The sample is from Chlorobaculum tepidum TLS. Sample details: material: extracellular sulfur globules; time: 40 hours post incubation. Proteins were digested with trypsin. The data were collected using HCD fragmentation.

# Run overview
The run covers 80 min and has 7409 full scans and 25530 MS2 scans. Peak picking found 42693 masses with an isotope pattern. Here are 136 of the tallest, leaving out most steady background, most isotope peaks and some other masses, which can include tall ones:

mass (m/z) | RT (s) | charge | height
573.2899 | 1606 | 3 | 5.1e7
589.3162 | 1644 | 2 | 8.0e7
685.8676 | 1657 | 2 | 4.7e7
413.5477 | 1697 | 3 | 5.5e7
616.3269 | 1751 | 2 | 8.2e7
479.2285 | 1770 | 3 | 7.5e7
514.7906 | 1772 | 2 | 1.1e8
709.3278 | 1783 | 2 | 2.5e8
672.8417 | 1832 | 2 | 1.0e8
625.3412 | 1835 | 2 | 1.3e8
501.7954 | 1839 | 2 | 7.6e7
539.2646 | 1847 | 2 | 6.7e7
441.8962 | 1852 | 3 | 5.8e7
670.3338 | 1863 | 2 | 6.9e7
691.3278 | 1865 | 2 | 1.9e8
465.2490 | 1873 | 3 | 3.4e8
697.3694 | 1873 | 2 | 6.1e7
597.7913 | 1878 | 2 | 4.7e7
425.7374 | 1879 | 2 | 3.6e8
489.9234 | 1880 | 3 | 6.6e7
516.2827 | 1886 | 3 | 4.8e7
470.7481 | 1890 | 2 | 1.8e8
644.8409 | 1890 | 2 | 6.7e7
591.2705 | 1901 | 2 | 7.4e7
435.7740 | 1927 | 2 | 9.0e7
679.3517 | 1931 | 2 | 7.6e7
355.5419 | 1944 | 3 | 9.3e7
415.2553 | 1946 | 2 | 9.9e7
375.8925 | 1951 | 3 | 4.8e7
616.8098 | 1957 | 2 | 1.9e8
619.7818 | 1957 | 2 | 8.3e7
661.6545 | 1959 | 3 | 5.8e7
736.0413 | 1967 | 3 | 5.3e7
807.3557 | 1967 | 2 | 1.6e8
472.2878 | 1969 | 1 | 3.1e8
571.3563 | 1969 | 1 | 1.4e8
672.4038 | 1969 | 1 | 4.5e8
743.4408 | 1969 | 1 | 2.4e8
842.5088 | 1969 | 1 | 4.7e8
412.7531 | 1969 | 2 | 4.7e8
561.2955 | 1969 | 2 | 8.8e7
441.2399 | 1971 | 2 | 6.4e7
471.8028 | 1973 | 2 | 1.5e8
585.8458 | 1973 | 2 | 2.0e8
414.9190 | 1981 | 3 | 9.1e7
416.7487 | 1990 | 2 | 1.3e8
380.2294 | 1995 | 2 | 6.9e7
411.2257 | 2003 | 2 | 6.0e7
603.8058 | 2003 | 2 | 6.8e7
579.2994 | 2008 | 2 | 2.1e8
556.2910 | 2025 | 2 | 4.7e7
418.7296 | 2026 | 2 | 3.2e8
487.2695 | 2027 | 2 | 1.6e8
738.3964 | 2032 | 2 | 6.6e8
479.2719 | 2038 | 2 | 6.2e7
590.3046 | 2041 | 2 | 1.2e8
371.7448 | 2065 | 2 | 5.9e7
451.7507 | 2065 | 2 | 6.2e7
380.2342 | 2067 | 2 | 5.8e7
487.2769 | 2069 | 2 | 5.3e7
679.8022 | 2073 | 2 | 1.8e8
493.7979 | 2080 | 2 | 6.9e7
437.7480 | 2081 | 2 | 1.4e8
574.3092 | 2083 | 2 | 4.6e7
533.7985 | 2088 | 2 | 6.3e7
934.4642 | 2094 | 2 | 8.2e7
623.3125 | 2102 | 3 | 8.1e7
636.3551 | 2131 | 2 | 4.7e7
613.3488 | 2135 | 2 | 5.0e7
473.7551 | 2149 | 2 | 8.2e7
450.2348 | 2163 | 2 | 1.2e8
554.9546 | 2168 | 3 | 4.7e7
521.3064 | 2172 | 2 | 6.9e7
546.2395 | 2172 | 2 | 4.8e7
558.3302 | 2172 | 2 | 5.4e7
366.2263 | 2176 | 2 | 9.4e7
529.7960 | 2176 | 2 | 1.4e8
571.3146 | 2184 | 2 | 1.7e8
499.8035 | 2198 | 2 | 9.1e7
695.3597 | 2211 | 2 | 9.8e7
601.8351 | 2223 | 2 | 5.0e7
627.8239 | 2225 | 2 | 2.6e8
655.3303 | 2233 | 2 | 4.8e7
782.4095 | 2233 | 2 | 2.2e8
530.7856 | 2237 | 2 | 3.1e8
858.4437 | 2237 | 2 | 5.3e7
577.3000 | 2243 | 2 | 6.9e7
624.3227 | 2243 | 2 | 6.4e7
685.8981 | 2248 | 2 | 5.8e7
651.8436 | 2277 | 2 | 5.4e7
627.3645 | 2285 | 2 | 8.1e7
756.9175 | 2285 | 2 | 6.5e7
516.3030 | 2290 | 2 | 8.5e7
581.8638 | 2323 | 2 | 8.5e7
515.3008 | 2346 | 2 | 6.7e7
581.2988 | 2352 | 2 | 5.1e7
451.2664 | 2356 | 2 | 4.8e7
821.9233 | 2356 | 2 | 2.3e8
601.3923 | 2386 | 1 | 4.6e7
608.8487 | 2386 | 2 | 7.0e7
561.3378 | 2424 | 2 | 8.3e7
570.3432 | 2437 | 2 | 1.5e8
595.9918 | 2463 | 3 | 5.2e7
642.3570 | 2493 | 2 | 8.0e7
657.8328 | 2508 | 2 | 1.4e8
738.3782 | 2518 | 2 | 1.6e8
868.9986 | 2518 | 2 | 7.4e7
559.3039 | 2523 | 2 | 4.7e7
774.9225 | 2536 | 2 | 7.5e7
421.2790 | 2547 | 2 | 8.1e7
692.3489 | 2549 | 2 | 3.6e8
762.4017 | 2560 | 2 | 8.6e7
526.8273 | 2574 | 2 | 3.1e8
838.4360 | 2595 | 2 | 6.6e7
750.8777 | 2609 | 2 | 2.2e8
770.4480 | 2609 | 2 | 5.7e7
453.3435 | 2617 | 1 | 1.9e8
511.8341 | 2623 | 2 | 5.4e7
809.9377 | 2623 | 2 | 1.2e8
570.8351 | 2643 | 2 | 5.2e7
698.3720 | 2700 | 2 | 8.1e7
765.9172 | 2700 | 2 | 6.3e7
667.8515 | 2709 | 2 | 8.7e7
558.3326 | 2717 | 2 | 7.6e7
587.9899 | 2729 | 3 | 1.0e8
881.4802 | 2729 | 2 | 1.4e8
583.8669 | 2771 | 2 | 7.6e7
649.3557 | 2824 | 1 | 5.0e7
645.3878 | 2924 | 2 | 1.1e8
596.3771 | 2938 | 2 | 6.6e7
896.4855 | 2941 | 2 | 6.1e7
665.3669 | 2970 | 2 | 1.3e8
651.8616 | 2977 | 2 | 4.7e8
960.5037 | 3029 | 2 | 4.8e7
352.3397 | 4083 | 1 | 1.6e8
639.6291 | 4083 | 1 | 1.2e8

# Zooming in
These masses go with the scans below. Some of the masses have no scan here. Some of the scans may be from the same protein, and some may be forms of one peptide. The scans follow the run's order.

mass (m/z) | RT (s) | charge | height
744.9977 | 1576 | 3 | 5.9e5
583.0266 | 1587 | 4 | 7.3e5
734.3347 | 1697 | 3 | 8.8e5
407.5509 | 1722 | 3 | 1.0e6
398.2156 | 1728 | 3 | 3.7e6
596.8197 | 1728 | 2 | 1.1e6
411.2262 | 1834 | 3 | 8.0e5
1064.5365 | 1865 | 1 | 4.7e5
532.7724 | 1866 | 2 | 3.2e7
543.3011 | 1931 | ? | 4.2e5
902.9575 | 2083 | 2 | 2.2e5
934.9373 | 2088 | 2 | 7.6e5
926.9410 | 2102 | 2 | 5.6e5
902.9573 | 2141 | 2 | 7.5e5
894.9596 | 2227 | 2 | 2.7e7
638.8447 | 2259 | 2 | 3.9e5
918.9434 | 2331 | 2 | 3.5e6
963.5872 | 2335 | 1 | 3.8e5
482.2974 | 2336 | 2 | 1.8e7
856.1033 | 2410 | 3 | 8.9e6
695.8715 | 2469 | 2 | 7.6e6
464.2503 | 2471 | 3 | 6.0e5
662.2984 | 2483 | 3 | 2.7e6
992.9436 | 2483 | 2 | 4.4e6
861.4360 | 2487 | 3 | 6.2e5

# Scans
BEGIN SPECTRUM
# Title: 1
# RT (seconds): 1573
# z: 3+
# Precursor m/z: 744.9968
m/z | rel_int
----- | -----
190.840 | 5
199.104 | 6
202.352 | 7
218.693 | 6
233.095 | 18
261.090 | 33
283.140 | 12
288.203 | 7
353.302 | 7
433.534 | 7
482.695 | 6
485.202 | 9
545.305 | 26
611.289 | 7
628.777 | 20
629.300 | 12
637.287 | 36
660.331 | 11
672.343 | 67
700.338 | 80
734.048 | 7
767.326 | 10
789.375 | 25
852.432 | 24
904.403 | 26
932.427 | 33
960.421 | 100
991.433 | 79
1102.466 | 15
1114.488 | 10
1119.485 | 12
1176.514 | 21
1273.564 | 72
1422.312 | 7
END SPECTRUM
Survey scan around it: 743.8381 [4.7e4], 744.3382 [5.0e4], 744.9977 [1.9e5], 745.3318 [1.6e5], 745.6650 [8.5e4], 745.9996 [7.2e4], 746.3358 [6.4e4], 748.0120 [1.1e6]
Rank 1: SRPSGGSAPM[Dioxidation]PGQSDEDEQIR
Chance of being right: 0.85
Source protein: Cell division protein FtsZ (ftsZ, Q8KGD8)
Fragment matches: int(PM[Dioxidation]-CO) at 233.095, int(PM[Dioxidation]) at 261.090, int(PGQ) at 283.140, y(2) at 288.203, int(PGQSD) at 485.202, y(4) at 545.305, b(7)-H2O at 611.289, y(11)-NH3^2 at 628.777, b(7) at 629.300, y(11)^2 at 637.287, y(5) at 660.331, a(8) at 672.343, b(8) at 700.338, y(13)^2 at 767.326, y(6) at 789.375, y(7) at 904.403, a(10) at 932.427, b(10) at 960.421, y(8) at 991.433, y(9)-NH3 at 1102.466, b(12) at 1114.488, y(9) at 1119.485, y(10) at 1176.514, y(11) at 1273.564

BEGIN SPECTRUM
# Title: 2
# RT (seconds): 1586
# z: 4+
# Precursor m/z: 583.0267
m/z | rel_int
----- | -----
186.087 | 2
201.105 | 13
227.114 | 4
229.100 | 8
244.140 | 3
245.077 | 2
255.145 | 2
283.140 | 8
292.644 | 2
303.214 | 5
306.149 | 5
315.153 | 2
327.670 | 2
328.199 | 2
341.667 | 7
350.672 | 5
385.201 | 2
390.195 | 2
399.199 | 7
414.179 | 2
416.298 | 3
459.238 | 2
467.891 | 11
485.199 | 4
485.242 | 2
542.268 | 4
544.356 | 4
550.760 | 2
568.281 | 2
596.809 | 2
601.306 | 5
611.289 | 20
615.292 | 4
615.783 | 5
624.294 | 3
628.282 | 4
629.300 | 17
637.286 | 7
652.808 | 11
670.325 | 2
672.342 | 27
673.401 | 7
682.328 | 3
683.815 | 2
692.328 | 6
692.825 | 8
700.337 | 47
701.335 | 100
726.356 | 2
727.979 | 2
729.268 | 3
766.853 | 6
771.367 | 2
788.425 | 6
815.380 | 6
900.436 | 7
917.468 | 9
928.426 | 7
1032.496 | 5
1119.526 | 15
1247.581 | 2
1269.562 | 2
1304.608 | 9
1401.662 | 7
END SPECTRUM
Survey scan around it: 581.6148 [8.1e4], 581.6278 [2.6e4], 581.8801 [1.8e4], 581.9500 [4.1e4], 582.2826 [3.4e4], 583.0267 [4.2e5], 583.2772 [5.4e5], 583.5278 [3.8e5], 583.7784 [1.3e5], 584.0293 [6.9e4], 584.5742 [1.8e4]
Compared with scan 1, the neutral mass is about 96.11 Da heavier. Recurring here: that scan's b(7) and b(8). Moved by the same mass, divided by the ion's charge: that scan's y(13)^2 to 815.380 (y(14)^2 here).
Rank 1: SRPSGGSAPMPGQSDEDEQIRK
Chance of being right: 0.99
Source protein: Cell division protein FtsZ (ftsZ, Q8KGD8)
Fragment matches: int(GQ) at 186.087, int(PM-CO) at 201.105, b(2)-NH3 at 227.114, int(PM) at 229.100, b(2) at 244.140, int(DE) at 245.077, int(PGQ) at 283.140, y(2) at 303.214, b(7)-H2O^2 at 306.149, b(7)^2 at 315.153, y(5)-H2O^2 at 328.199, b(8)-H2O^2 at 341.667, b(8)^2 at 350.672, b(9)-H2O^2 at 390.195, b(9)^2 at 399.199, int(MPGQ) at 414.179, y(3) at 416.298, y(7)^2 at 459.238, y(12)^3 at 467.891, int(PGQSD) at 485.199, b(5) at 485.242, b(6) at 542.268, y(4) at 544.356, a(7) at 601.306, b(7)-H2O at 611.289, y(10)-H2O^2 at 615.292, y(10)-NH3^2 at 615.783, y(10)^2 at 624.294, b(7) at 629.300, y(11)^2 at 652.808, a(8) at 672.342, y(5) at 673.401, b(8)-H2O at 682.328, y(12)-H2O^2 at 692.328, y(12)-NH3^2 at 692.825, b(8) at 700.337, y(12)^2 at 701.335, y(13)^2 at 766.853, y(6) at 788.425, y(14)^2 at 815.380, y(7)-NH3 at 900.436, y(7) at 917.468, b(10) at 928.426, y(8) at 1032.496, y(9) at 1119.526, y(10) at 1247.581, y(11) at 1304.608, y(12) at 1401.662

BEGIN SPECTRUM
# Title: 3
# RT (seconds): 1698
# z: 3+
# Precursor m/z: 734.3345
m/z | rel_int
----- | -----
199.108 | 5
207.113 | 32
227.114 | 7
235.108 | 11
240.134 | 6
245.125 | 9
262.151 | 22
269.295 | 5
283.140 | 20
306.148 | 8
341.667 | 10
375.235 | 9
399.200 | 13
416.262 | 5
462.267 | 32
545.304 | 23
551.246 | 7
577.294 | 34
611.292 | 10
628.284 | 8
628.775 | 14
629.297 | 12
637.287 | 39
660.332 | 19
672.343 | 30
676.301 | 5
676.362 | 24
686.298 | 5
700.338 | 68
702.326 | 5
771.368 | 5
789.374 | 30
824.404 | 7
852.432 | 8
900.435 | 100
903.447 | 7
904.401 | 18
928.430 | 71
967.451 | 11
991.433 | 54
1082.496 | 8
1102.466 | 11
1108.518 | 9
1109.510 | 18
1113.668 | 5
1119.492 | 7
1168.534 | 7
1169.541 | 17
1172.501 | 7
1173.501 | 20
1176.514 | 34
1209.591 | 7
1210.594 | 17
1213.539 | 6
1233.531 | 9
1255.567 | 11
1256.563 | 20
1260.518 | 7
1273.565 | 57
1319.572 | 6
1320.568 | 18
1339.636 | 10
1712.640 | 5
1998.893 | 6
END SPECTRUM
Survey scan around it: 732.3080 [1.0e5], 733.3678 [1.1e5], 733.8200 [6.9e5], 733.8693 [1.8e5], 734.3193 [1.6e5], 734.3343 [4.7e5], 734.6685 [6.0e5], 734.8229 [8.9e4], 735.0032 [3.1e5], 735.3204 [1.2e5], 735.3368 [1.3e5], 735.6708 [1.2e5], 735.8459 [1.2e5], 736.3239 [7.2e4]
Against scan 1, the neutral mass is about 31.99 Da lighter. The peaks in common include that scan's y(5), y(6), y(7), y(8), y(9), y(10), y(11) and y(11)^2. Shifted by that mass: scan 1's b(10) to 928.430, b(12) to 1082.496.
Rank 1: SRPSGGSAPMPGQSDEDEQIR
Chance of being right: 0.99
Source protein: Cell division protein FtsZ (ftsZ, Q8KGD8)
Fragment matches: b(2)-NH3 at 227.114, int(PGQ) at 283.140, b(7)-H2O^2 at 306.148, b(8)-H2O^2 at 341.667, b(9)^2 at 399.200, y(3) at 416.262, y(4) at 545.304, y(9)-H2O^2 at 551.246, b(7)-H2O at 611.292, y(11)-H2O^2 at 628.284, y(11)-NH3^2 at 628.775, b(7) at 629.297, y(11)^2 at 637.287, y(5) at 660.332, a(8) at 672.343, b(8) at 700.338, y(6)-H2O at 771.368, y(6) at 789.374, a(10) at 900.435, y(7) at 904.401, b(10) at 928.430, y(8) at 991.433, b(12) at 1082.496, y(9)-NH3 at 1102.466, y(9) at 1119.492, y(10) at 1176.514, y(11) at 1273.565

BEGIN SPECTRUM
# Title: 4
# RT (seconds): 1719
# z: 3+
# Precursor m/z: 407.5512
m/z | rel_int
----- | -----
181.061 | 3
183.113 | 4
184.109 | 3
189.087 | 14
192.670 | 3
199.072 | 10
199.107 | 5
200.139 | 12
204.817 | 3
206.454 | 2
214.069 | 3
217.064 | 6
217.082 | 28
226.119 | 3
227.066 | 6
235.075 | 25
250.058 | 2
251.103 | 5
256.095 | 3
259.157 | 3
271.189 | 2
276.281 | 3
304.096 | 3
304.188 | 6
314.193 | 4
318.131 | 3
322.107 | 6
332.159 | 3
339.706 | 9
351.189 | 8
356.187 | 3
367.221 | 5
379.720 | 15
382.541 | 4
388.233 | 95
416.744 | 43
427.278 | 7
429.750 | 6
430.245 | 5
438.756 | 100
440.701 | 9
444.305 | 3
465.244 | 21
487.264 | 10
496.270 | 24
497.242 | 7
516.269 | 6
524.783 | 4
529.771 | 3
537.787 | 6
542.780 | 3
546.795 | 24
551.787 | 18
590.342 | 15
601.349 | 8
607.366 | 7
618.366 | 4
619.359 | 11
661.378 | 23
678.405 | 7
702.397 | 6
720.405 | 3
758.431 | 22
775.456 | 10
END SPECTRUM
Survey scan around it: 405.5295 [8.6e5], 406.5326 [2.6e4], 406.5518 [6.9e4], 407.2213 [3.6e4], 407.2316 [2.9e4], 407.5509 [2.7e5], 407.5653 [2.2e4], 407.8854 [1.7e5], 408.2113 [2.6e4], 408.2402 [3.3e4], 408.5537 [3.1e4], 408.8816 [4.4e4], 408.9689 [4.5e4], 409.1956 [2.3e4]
Rank 1: GATDTPAYLRR
Chance of being right: 0.99
Source protein: Cell division protein FtsZ (ftsZ, Q8KGD8)
Fragment matches: int(TD-CO) at 189.087, int(TD-H2O) at 199.072, int(TP) at 199.107, int(TD) at 217.082, y(4)^2 at 304.188, y(2)-NH3 at 314.193, int(TDT) at 318.131, int(PAY) at 332.159, y(5)^2 at 339.706, y(6)-NH3^2 at 379.720, y(6)^2 at 388.233, y(3)-NH3 at 427.278, y(7)-H2O^2 at 429.750, y(7)-NH3^2 at 430.245, y(7)^2 at 438.756, y(3) at 444.305, y(8)-H2O^2 at 487.264, y(8)^2 at 496.270, y(9)-H2O^2 at 537.787, y(9)^2 at 546.795, y(4)-NH3 at 590.342, int(PAYLR) at 601.349, y(4) at 607.366, y(5)-NH3 at 661.378, y(5) at 678.405, y(6)-NH3 at 758.431, y(6) at 775.456

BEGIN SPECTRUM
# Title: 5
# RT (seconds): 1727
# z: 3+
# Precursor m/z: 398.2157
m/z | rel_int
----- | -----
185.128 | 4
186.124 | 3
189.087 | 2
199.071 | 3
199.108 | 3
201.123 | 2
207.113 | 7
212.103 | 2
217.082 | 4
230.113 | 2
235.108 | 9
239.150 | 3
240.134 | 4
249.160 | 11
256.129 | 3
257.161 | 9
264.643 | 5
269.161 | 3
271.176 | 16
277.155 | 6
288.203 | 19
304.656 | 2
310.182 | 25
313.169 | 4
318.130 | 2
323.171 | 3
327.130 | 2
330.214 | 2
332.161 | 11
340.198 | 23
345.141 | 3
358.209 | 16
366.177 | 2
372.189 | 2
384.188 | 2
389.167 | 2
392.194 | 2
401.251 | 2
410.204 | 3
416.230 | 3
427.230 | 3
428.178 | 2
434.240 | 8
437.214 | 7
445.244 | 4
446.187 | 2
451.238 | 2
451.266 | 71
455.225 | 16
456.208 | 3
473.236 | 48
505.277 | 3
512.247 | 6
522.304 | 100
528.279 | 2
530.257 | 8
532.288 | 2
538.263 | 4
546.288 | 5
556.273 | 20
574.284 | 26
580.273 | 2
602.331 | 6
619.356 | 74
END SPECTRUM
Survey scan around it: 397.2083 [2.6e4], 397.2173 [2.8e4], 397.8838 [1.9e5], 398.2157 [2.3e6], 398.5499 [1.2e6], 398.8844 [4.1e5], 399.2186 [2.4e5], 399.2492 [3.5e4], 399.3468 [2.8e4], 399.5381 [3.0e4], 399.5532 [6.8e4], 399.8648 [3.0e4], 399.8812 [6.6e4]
Rank 1: KGATDTPAYLR
Chance of being right: 0.99
Source protein: Cell division protein FtsZ (ftsZ, Q8KGD8)
Fragment matches: b(2) at 186.124, int(TD-CO) at 189.087, int(TD-H2O) at 199.071, int(TP) at 199.108, int(AY-CO) at 207.113, int(GAT-H2O) at 212.103, int(TD) at 217.082, int(GAT) at 230.113, int(AY) at 235.108, b(3)-H2O at 239.150, b(3)-NH3 at 240.134, int(YL-CO) at 249.160, b(3) at 257.161, y(2)-NH3 at 271.176, int(YL) at 277.155, y(2) at 288.203, y(5)^2 at 310.182, int(TDT) at 318.130, a(4) at 330.214, int(PAY) at 332.161, b(4)-H2O at 340.198, int(GATD) at 345.141, b(4) at 358.209, int(ATDT) at 389.167, y(3)-NH3 at 434.240, a(5) at 445.244, y(3) at 451.266, b(5)-H2O at 455.225, b(5)-NH3 at 456.208, b(5) at 473.236, y(4)-NH3 at 505.277, y(4) at 522.304, a(6) at 546.288, b(6)-H2O at 556.273, b(6) at 574.284, y(5)-NH3 at 602.331, y(5) at 619.356

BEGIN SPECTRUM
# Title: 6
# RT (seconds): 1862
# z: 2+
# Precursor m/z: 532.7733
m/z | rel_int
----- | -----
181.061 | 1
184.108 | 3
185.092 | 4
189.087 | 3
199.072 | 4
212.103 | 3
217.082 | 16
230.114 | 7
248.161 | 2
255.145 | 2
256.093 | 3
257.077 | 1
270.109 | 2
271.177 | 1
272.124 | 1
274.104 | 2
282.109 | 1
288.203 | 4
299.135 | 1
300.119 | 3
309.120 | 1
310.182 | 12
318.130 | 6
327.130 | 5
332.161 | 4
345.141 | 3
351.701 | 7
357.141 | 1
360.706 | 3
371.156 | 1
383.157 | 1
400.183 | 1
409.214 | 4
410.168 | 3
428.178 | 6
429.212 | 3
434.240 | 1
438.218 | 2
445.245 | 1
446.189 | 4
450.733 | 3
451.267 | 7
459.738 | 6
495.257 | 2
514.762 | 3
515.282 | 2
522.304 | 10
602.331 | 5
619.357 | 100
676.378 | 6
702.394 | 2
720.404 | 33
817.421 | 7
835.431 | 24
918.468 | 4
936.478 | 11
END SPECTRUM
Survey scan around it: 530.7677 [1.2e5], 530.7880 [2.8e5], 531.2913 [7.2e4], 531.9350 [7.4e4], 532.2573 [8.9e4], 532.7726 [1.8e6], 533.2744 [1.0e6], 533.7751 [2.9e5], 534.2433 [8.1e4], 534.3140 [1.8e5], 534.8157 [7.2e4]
Compared with scan 5, this peptide measures about 128.09 Da lighter. Shared peaks include that scan's y(2), y(3), y(4), y(5) and y(5)^2. Shifted by that mass: that scan's b(4) to 230.114 (b(3) here), b(5) to 345.141 (b(4) here), b(6) to 446.189 (b(5) here).
Rank 1: GATDTPAYLR
Chance of being right: 0.99
Source protein: Cell division protein FtsZ (ftsZ, Q8KGD8)
Fragment matches: int(TD-CO) at 189.087, int(TD-H2O) at 199.072, b(3)-H2O at 212.103, int(TD) at 217.082, b(3) at 230.114, y(2)-NH3 at 271.177, y(2) at 288.203, int(TDT-H2O) at 300.119, y(5)^2 at 310.182, int(TDT) at 318.130, b(4)-H2O at 327.130, int(PAY) at 332.161, b(4) at 345.141, y(6)-H2O^2 at 351.701, y(6)^2 at 360.706, y(7)-H2O^2 at 409.214, b(5)-H2O at 428.178, y(3)-NH3 at 434.240, int(PAYL) at 445.245, b(5) at 446.189, y(3) at 451.267, y(8)-H2O^2 at 459.738, y(9)-H2O^2 at 495.257, y(4) at 522.304, y(5)-NH3 at 602.331, y(5) at 619.357, y(6)-H2O at 702.394, y(6) at 720.404, y(7)-H2O at 817.421, y(7) at 835.431, y(8)-H2O at 918.468, y(8) at 936.478

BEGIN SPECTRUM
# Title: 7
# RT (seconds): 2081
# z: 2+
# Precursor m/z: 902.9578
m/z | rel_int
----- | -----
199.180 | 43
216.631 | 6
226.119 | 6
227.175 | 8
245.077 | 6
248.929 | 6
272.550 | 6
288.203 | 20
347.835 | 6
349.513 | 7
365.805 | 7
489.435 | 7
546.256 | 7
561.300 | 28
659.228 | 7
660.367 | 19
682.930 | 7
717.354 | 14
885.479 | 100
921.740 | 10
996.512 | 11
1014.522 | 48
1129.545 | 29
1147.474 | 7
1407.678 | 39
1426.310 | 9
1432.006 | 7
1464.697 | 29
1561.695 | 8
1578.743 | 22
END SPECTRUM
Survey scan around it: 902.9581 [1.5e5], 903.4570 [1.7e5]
Rank 1: no reliable match

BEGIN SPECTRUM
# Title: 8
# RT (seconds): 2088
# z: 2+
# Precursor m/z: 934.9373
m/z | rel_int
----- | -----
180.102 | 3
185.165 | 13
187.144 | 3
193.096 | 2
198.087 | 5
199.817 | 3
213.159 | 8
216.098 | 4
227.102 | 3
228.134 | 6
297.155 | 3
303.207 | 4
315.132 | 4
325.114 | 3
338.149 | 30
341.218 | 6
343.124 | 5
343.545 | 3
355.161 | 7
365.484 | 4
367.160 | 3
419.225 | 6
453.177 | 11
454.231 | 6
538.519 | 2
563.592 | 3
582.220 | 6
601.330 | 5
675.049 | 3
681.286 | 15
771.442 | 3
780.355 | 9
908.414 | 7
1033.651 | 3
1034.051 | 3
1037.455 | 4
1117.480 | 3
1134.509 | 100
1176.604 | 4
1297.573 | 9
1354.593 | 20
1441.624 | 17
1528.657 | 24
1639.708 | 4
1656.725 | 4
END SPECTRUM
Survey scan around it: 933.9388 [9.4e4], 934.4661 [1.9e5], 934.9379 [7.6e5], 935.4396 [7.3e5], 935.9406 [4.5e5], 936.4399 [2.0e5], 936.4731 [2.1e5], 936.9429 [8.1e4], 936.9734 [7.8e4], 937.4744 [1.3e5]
Rank 1: LVQSSGYPEQVVEDM[Dioxidation]R
Chance of being right: 0.85
Source protein: Cell division protein FtsZ (ftsZ, Q8KGD8)
Fragment matches: a(2) at 185.165, int(QS-H2O) at 198.087, b(2) at 213.159, int(QS) at 216.098, int(PE) at 227.102, int(VQ) at 228.134, y(2) at 338.149, b(3) at 341.218, int(PEQ) at 355.161, y(3) at 453.177, int(PEQV) at 454.231, y(4) at 582.220, y(5) at 681.286, y(6) at 780.355, y(7) at 908.414, y(8) at 1037.455, y(9)-NH3 at 1117.480, y(9) at 1134.509, y(10) at 1297.573, y(11) at 1354.593, y(12) at 1441.624, y(13) at 1528.657, y(14) at 1656.725

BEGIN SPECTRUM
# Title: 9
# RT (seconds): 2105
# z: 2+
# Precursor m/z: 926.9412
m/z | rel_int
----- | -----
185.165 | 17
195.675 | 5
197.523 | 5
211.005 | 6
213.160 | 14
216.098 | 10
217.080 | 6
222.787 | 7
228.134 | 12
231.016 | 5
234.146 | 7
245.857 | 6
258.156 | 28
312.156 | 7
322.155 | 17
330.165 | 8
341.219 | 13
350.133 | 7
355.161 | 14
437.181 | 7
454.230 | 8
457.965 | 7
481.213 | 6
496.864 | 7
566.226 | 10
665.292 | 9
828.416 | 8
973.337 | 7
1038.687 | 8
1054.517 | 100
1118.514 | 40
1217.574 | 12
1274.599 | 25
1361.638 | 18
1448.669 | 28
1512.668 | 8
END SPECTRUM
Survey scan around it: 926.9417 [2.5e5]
Against scan 8, this peptide measures about 15.99 Da lighter. Shared peaks include that scan's b(2) and b(3). Moved by the same mass: that scan's y(2) to 322.155, y(3) to 437.181, y(4) to 566.226, y(5) to 665.292, y(9) to 1118.514.
Rank 1: LVQSSGYPEQVVEDM[Oxidation]R
Chance of being right: 0.90
Source protein: Cell division protein FtsZ (ftsZ, Q8KGD8)
Fragment matches: a(2) at 185.165, b(2) at 213.160, y(2)-CH4SO at 258.156, y(2) at 322.155, b(3) at 341.219, int(PEQ) at 355.161, y(3) at 437.181, int(PEQV) at 454.230, y(4) at 566.226, y(5) at 665.292, y(9)-CH4SO at 1054.517, y(9) at 1118.514, y(10)-CH4SO at 1217.574, y(11)-CH4SO at 1274.599, y(12)-CH4SO at 1361.638, y(13)-CH4SO at 1448.669, y(13) at 1512.668

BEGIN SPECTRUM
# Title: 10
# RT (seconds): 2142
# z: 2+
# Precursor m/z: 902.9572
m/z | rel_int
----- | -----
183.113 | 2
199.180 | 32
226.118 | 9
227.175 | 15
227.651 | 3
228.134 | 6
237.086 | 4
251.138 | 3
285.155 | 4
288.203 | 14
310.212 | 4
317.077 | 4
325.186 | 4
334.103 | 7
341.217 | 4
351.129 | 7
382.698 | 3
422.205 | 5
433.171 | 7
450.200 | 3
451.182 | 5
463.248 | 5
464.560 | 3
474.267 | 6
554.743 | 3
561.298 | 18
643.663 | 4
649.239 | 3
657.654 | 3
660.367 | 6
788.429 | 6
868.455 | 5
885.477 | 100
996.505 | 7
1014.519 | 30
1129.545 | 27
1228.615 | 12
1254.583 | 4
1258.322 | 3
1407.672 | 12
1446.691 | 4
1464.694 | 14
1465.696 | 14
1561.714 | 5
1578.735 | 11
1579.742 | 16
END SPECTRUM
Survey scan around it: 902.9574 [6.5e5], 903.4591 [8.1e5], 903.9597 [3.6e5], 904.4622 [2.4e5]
Rank 1: none found

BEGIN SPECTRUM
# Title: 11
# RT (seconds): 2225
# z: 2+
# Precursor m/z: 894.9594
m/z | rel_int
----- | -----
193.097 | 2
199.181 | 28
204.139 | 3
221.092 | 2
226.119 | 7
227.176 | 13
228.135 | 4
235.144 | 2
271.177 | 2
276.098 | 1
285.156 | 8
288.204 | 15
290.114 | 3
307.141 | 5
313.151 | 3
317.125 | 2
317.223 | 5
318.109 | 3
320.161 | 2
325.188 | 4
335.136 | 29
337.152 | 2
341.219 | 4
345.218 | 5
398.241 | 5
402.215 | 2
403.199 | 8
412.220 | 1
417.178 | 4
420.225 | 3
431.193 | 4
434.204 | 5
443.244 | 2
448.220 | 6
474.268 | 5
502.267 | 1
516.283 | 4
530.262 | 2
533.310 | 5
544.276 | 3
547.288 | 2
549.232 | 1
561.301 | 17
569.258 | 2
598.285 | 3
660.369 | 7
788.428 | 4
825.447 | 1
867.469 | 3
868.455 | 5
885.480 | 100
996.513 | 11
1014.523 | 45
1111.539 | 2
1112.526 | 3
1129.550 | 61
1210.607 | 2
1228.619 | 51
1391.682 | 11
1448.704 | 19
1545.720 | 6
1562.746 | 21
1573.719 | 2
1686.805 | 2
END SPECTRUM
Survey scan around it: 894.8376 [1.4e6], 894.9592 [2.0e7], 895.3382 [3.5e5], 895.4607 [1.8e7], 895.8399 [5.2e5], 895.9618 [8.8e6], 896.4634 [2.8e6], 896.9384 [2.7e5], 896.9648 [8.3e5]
Rank 1: IINGYVDEPQVSGEIR
Chance of being right: 0.99
Source protein: Cell division protein FtsZ (ftsZ, Q8KGD8)
Fragment matches: int(GY-CO) at 193.097, a(2) at 199.181, int(GY) at 221.092, int(PQ) at 226.119, b(2) at 227.176, int(IN) at 228.135, y(2)-NH3 at 271.177, int(ING) at 285.156, y(2) at 288.204, int(GYV) at 320.161, int(PQV) at 325.188, int(NGY) at 335.136, b(3) at 341.219, b(4) at 398.241, int(PQVS) at 412.220, int(NGYV) at 434.204, y(8)^2 at 443.244, int(INGY) at 448.220, y(4) at 474.268, a(5) at 533.310, b(5)-NH3 at 544.276, b(5) at 561.301, int(PQVSGE) at 598.285, b(6) at 660.369, y(7) at 788.428, y(8)-H2O at 867.469, y(8)-NH3 at 868.455, y(8) at 885.480, y(9)-H2O at 996.513, y(9) at 1014.523, b(10)-H2O at 1111.539, b(10)-NH3 at 1112.526, b(10) at 1129.550, b(11)-H2O at 1210.607, b(11) at 1228.619, y(12) at 1391.682, y(13) at 1448.704, y(14)-NH3 at 1545.720, y(14) at 1562.746

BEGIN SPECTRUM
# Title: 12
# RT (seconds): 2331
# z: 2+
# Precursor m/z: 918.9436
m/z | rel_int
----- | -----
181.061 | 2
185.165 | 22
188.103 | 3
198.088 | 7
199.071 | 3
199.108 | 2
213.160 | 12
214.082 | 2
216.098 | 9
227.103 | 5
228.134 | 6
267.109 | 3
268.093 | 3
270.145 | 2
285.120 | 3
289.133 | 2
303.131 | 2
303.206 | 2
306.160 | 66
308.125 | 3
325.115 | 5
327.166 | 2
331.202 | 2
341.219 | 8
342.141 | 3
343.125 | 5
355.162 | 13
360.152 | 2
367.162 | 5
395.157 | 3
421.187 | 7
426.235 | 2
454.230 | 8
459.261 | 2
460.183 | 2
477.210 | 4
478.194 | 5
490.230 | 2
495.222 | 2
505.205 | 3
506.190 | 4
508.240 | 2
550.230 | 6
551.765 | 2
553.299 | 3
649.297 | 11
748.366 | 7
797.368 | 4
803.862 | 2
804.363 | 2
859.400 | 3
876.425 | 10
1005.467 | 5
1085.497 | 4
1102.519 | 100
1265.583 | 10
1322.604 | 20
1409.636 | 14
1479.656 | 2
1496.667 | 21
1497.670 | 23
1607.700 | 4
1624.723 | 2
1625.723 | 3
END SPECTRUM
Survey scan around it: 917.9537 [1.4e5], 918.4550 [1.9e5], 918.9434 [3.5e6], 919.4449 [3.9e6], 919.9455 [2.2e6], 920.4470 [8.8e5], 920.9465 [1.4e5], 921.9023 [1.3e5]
Compared with scan 9, this peptide measures about 16.00 Da lighter. The peaks in common include scan 9's b(2) and b(3). Shifted by that mass: scan 9's y(2) to 306.160, y(3) to 421.187, y(4) to 550.230, y(5) to 649.297, y(9) to 1102.519.
Rank 1: LVQSSGYPEQVVEDMR
Chance of being right: 0.99
Source protein: Cell division protein FtsZ (ftsZ, Q8KGD8)
Fragment matches: a(2) at 185.165, int(QS-CO) at 188.103, int(QS-H2O) at 198.088, int(PE-CO) at 199.108, b(2) at 213.160, int(QS) at 216.098, int(PE) at 227.103, int(VQ) at 228.134, int(QSS-H2O) at 285.120, y(2)-NH3 at 289.133, int(QSS) at 303.131, y(2) at 306.160, int(SGY) at 308.125, b(3) at 341.219, int(PEQ) at 355.162, int(QSSG) at 360.152, int(SSGY) at 395.157, y(3) at 421.187, int(PEQV) at 454.230, y(4) at 550.230, y(9)^2 at 551.765, int(PEQVV) at 553.299, y(5) at 649.297, y(6) at 748.366, y(14)-H2O^2 at 803.862, y(14)-H2O^2 13C at 804.363, y(7)-NH3 at 859.400, y(7) at 876.425, y(8) at 1005.467, y(9)-NH3 at 1085.497, y(9) at 1102.519, y(10) at 1265.583, y(11) at 1322.604, y(12) at 1409.636, y(13) at 1496.667, y(13) 13C at 1497.670, y(14)-NH3 at 1607.700, y(14) at 1624.723, y(14) 13C at 1625.723

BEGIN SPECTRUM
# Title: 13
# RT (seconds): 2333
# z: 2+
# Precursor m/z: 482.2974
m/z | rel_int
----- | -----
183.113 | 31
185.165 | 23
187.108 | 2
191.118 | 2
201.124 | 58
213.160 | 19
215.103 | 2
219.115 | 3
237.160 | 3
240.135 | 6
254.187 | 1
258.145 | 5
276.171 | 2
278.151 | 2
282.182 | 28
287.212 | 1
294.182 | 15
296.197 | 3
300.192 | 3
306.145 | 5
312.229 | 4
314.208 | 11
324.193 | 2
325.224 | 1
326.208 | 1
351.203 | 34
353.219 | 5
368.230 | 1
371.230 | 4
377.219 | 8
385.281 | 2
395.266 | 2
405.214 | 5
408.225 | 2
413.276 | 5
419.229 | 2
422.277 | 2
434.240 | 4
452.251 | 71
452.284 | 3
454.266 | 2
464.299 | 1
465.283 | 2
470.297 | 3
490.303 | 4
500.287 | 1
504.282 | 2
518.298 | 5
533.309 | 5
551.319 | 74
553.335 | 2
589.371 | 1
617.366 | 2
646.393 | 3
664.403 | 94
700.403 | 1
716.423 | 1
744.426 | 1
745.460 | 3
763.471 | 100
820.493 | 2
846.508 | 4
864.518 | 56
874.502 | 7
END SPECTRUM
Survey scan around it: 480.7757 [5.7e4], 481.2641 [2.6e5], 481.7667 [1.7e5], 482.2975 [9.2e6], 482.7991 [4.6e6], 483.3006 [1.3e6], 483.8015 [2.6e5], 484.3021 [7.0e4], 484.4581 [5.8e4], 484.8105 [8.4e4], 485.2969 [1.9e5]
Rank 1: VTVIVTGFK
Chance of being right: 0.99
Source protein: Cell division protein FtsZ (ftsZ, Q8KGD8)
Fragment matches: b(2)-H2O at 183.113, int(VI-CO) at 185.165, b(2) at 201.124, int(VI) at 213.160, int(VTG-H2O) at 240.135, int(VTG) at 258.145, y(2)-H2O at 276.171, b(3)-H2O at 282.182, y(2) at 294.182, int(TVI-H2O) at 296.197, b(3) at 300.192, int(TGF) at 306.145, int(VIV) at 312.229, int(TVI) at 314.208, y(6)-NH3^2 at 324.193, y(3) at 351.203, int(IVTG) at 371.230, a(4) at 385.281, b(4)-H2O at 395.266, int(VTGF) at 405.214, b(4) at 413.276, y(4)-H2O at 434.240, y(4) at 452.251, y(5)-H2O at 533.309, y(5) at 551.319, y(6)-H2O at 646.393, y(6) at 664.403, y(7)-H2O at 745.460, y(7) at 763.471, y(8)-H2O at 846.508, y(8) at 864.518

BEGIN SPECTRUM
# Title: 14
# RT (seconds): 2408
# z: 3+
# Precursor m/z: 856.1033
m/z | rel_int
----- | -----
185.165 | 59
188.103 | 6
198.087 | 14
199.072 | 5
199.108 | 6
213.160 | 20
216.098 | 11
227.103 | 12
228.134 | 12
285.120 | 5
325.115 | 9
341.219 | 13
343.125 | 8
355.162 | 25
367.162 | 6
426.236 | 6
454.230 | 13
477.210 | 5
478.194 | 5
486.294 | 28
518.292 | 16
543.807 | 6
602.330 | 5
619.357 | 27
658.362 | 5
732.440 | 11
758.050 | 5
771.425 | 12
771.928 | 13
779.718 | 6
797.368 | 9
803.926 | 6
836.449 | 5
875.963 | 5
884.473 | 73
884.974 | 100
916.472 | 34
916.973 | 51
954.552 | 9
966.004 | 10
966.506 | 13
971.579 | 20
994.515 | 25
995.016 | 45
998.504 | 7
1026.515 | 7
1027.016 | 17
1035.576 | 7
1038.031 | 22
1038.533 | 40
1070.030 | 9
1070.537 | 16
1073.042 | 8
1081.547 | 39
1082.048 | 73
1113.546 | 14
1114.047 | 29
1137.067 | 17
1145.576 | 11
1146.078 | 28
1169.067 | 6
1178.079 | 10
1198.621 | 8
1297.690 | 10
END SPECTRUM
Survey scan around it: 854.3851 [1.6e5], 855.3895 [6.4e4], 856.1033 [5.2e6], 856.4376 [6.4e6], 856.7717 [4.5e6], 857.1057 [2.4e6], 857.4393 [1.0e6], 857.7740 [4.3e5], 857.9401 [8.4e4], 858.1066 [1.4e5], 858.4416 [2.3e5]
Against scan 9, this peptide measures about 713.42 Da heavier. Shared peaks include that scan's b(2) and b(3). Shifted by that mass: that scan's y(2) to 1035.576 (y(8) here).
Rank 1: LVQSSGYPEQVVEDM[Oxidation]RIPAYIR
Chance of being right: 0.90
Source protein: Cell division protein FtsZ (ftsZ, Q8KGD8)
Fragment matches: a(2) at 185.165, b(2) at 213.160, b(3) at 341.219, y(8)-CH4SO^2 at 486.294, y(8)^2 at 518.292, y(5)-NH3 at 602.330, y(5) at 619.357, y(6) at 732.440, y(15)-CH4SO^2 at 884.473, y(15)-CH4SO^2 13C at 884.974, y(15)^2 at 916.472, y(15)^2 13C at 916.973, y(8)-CH4SO at 971.579, y(17)-CH4SO^2 at 994.515, y(17)-CH4SO^2 13C at 995.016, y(17)^2 at 1026.515, y(17)^2 13C at 1027.016, y(8) at 1035.576, y(18)-CH4SO^2 at 1038.031, y(18)-CH4SO^2 13C at 1038.533, y(18)^2 at 1070.030, y(18)^2 13C at 1070.537, y(19)-CH4SO^2 at 1081.547, y(19)-CH4SO^2 13C at 1082.048, y(19)^2 at 1113.546, y(19)^2 13C at 1114.047, y(20)-NH3^2 at 1169.067

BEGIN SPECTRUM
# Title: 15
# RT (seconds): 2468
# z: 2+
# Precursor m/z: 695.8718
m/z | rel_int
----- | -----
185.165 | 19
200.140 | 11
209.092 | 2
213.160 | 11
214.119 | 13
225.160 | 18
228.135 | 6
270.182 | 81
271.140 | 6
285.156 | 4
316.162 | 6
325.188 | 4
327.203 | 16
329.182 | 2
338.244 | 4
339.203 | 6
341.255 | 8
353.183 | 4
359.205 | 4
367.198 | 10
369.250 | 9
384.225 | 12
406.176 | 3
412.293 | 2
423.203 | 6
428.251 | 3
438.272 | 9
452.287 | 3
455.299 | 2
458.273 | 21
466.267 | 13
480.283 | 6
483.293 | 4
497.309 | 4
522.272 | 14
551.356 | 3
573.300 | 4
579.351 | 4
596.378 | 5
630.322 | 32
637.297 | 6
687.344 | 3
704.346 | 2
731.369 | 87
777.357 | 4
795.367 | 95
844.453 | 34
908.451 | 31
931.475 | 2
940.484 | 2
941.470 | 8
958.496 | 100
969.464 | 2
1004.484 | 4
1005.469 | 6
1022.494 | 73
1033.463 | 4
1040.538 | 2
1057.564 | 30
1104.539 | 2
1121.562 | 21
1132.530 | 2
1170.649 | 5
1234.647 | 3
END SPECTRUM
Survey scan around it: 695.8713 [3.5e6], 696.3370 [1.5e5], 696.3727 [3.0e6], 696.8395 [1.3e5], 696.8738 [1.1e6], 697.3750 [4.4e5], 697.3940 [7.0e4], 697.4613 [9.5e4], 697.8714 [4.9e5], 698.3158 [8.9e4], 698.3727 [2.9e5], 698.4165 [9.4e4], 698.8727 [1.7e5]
Rank 1: GVLVNITGDVTM[Oxidation]R
Chance of being right: 0.99
Source protein: Cell division protein FtsZ (ftsZ, Q8KGD8)
Fragment matches: int(VL-CO) at 185.165, int(NI-CO) at 200.140, int(VL) at 213.160, int(VN) at 214.119, int(NI) at 228.135, b(3) at 270.182, int(LVN) at 327.203, int(NIT) at 329.182, a(4) at 341.255, y(3)-CH4SO at 359.205, b(4) at 369.250, y(3)-NH3 at 406.176, y(3) at 423.203, int(VNIT) at 428.251, a(5) at 455.299, y(4)-CH4SO at 458.273, b(5)-NH3 at 466.267, b(5) at 483.293, y(4) at 522.272, y(5)-CH4SO at 573.300, b(6)-NH3 at 579.351, b(6) at 596.378, y(6)-CH4SO at 630.322, y(5) at 637.297, y(7)-CH4SO at 731.369, y(7)-H2O at 777.357, y(7) at 795.367, y(8)-CH4SO at 844.453, y(8) at 908.451, y(9)-CH4SO at 958.496, y(9)-H2O at 1004.484, y(9)-NH3 at 1005.469, y(9) at 1022.494, y(10)-CH4SO at 1057.564, y(10)-NH3 at 1104.539, y(10) at 1121.562, y(11)-CH4SO at 1170.649, y(11) at 1234.647

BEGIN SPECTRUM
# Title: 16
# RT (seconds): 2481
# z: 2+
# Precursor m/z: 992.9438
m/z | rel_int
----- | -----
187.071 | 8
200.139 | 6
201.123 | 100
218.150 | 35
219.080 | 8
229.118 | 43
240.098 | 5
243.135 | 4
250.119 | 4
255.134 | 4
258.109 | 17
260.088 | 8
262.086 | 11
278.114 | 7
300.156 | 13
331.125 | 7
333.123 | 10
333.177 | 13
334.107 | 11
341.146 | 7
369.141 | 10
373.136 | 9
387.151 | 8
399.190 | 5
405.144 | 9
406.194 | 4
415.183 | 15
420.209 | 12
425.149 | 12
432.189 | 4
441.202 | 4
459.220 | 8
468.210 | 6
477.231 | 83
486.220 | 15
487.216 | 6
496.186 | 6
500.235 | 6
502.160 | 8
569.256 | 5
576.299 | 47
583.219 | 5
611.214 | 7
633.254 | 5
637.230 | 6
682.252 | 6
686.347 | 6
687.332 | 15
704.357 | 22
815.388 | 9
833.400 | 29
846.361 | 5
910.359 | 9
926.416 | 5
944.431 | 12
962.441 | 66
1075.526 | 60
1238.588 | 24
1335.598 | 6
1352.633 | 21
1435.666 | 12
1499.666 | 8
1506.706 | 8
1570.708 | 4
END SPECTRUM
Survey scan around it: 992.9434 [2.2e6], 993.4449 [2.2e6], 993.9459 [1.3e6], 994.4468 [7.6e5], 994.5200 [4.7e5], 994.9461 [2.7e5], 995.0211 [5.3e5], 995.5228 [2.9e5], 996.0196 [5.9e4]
Rank 1: DIADAM[Oxidation]NYIEEQVGSDAK
Chance of being right: 0.99
Source protein: Cell division protein FtsZ (ftsZ, Q8KGD8)
Fragment matches: int(AD) at 187.071, y(2)-H2O at 200.139, a(2) at 201.123, y(2) at 218.150, int(AM[Oxidation]) at 219.080, b(2) at 229.118, int(EQ-H2O) at 240.098, int(IE) at 243.135, int(NY-CO) at 250.119, int(EQ) at 258.109, int(GSD) at 260.088, int(M[Oxidation]N) at 262.086, int(NY) at 278.114, b(3) at 300.156, int(GSDA) at 331.125, int(AM[Oxidation]N) at 333.123, y(3) at 333.177, int(DAM[Oxidation]) at 334.107, int(EEQ-H2O) at 369.141, int(EEQ) at 387.151, int(ADAM[Oxidation]) at 405.144, int(YIE) at 406.194, b(4) at 415.183, y(4) at 420.209, int(M[Oxidation]NY) at 425.149, y(5)-H2O at 459.220, b(5)-H2O at 468.210, y(5) at 477.231, b(5) at 486.220, int(AM[Oxidation]NY) at 496.186, int(IEEQ) at 500.235, b(6)-CH4SO at 569.256, y(6) at 576.299, b(6) at 633.254, y(7)-H2O at 686.347, y(7)-NH3 at 687.332, y(7) at 704.357, y(8)-H2O at 815.388, y(8) at 833.400, b(8)-CH4SO at 846.361, b(8) at 910.359, y(9)-H2O at 944.431, y(9) at 962.441, y(10) at 1075.526, y(11) at 1238.588, y(12)-NH3 at 1335.598, y(12) at 1352.633, y(13)-CH4SO at 1435.666, y(13) at 1499.666, y(14)-CH4SO at 1506.706, y(14) at 1570.708

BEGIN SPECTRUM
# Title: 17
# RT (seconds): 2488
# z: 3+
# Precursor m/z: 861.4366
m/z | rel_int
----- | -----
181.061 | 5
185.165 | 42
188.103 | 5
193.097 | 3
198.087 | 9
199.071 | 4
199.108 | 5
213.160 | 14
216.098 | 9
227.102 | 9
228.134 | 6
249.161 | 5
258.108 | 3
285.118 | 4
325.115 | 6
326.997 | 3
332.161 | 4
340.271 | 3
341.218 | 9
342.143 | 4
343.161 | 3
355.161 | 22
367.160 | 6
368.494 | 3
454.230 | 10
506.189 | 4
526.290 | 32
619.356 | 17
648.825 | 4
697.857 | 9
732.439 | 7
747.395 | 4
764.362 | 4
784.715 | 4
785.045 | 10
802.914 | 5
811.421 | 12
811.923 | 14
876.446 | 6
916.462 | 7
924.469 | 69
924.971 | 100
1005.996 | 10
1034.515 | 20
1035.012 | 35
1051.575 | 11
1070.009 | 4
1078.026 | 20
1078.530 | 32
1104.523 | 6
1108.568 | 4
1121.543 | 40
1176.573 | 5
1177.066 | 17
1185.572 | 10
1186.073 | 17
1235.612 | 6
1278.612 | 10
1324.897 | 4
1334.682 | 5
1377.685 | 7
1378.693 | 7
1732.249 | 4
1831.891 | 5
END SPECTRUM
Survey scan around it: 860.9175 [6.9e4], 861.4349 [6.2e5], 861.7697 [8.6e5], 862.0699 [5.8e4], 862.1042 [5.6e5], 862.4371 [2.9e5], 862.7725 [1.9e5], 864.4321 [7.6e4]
Against scan 8, this peptide measures about 713.43 Da heavier. The peaks in common include scan 8's b(2) and b(3). Shifted by that mass: that scan's y(2) to 1051.575 (y(8) here).
Rank 1: LVQSSGYPEQVVEDM[Dioxidation]RIPAYIR
Chance of being right: 0.85
Source protein: Cell division protein FtsZ (ftsZ, Q8KGD8)
Fragment matches: a(2) at 185.165, int(QS-CO) at 188.103, int(QS-H2O) at 198.087, int(PE-CO) at 199.108, b(2) at 213.160, int(QS) at 216.098, int(PE) at 227.102, int(VQ) at 228.134, int(EQ) at 258.108, int(PAY) at 332.161, b(3) at 341.218, int(PEQ) at 355.161, int(PEQV) at 454.230, y(8)^2 at 526.290, y(5) at 619.356, y(11)^2 at 697.857, y(6) at 732.439, y(12)^2 at 747.395, y(13)-NH3^2 at 802.914, y(13)^2 at 811.421, y(13)^2 13C at 811.923, y(15)^2 at 924.469, y(15)^2 13C at 924.971, y(16)^2 at 1005.996, y(17)^2 at 1034.515, y(17)^2 13C at 1035.012, y(8) at 1051.575, y(18)^2 at 1078.026, y(18)^2 13C at 1078.530, y(19)^2 at 1121.543, y(20)-H2O^2 at 1176.573, y(20)-NH3^2 at 1177.066, y(20)^2 at 1185.572, y(20)^2 13C at 1186.073, y(10)-NH3 at 1278.612, y(11)-NH3 at 1377.685, y(11)-NH3 13C at 1378.693

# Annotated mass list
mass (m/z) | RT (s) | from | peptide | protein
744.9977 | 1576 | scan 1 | SRPSGGSAPM[Dioxidation]PGQSDEDEQIR | ftsZ
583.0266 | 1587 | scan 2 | SRPSGGSAPMPGQSDEDEQIRK | ftsZ
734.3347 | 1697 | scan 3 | SRPSGGSAPMPGQSDEDEQIR | ftsZ
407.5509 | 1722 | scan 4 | GATDTPAYLRR | ftsZ
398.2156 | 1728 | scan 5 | KGATDTPAYLR | ftsZ
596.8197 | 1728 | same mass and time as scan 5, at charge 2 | KGATDTPAYLR | ftsZ
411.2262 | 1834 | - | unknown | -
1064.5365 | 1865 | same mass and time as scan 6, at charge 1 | GATDTPAYLR | ftsZ
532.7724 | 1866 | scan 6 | GATDTPAYLR | ftsZ
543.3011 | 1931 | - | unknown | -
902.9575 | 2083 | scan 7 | unknown | -
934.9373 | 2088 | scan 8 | LVQSSGYPEQVVEDM[Dioxidation]R | ftsZ
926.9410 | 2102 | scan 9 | LVQSSGYPEQVVEDM[Oxidation]R | ftsZ
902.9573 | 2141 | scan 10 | unknown | -
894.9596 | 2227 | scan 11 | IINGYVDEPQVSGEIR | ftsZ
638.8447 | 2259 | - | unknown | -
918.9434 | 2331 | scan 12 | LVQSSGYPEQVVEDMR | ftsZ
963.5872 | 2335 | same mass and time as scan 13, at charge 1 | VTVIVTGFK | ftsZ
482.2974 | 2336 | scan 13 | VTVIVTGFK | ftsZ
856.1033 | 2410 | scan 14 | LVQSSGYPEQVVEDM[Oxidation]RIPAYIR | ftsZ
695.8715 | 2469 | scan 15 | GVLVNITGDVTM[Oxidation]R | ftsZ
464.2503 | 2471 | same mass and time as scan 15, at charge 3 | GVLVNITGDVTM[Oxidation]R | ftsZ
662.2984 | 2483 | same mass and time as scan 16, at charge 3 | DIADAM[Oxidation]NYIEEQVGSDAK | ftsZ
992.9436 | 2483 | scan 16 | DIADAM[Oxidation]NYIEEQVGSDAK | ftsZ
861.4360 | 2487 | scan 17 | LVQSSGYPEQVVEDM[Dioxidation]RIPAYIR | ftsZ

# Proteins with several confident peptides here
- Scans 1, 2, 3, 4, 5, 6, 8, 9, 11, 12, 13, 14, 15, 16 and 17: 11 peptides of Cell division protein FtsZ (ftsZ, Q8KGD8). These scans cover residues 266-321, 354-375 and 395-427 of its 434 residues.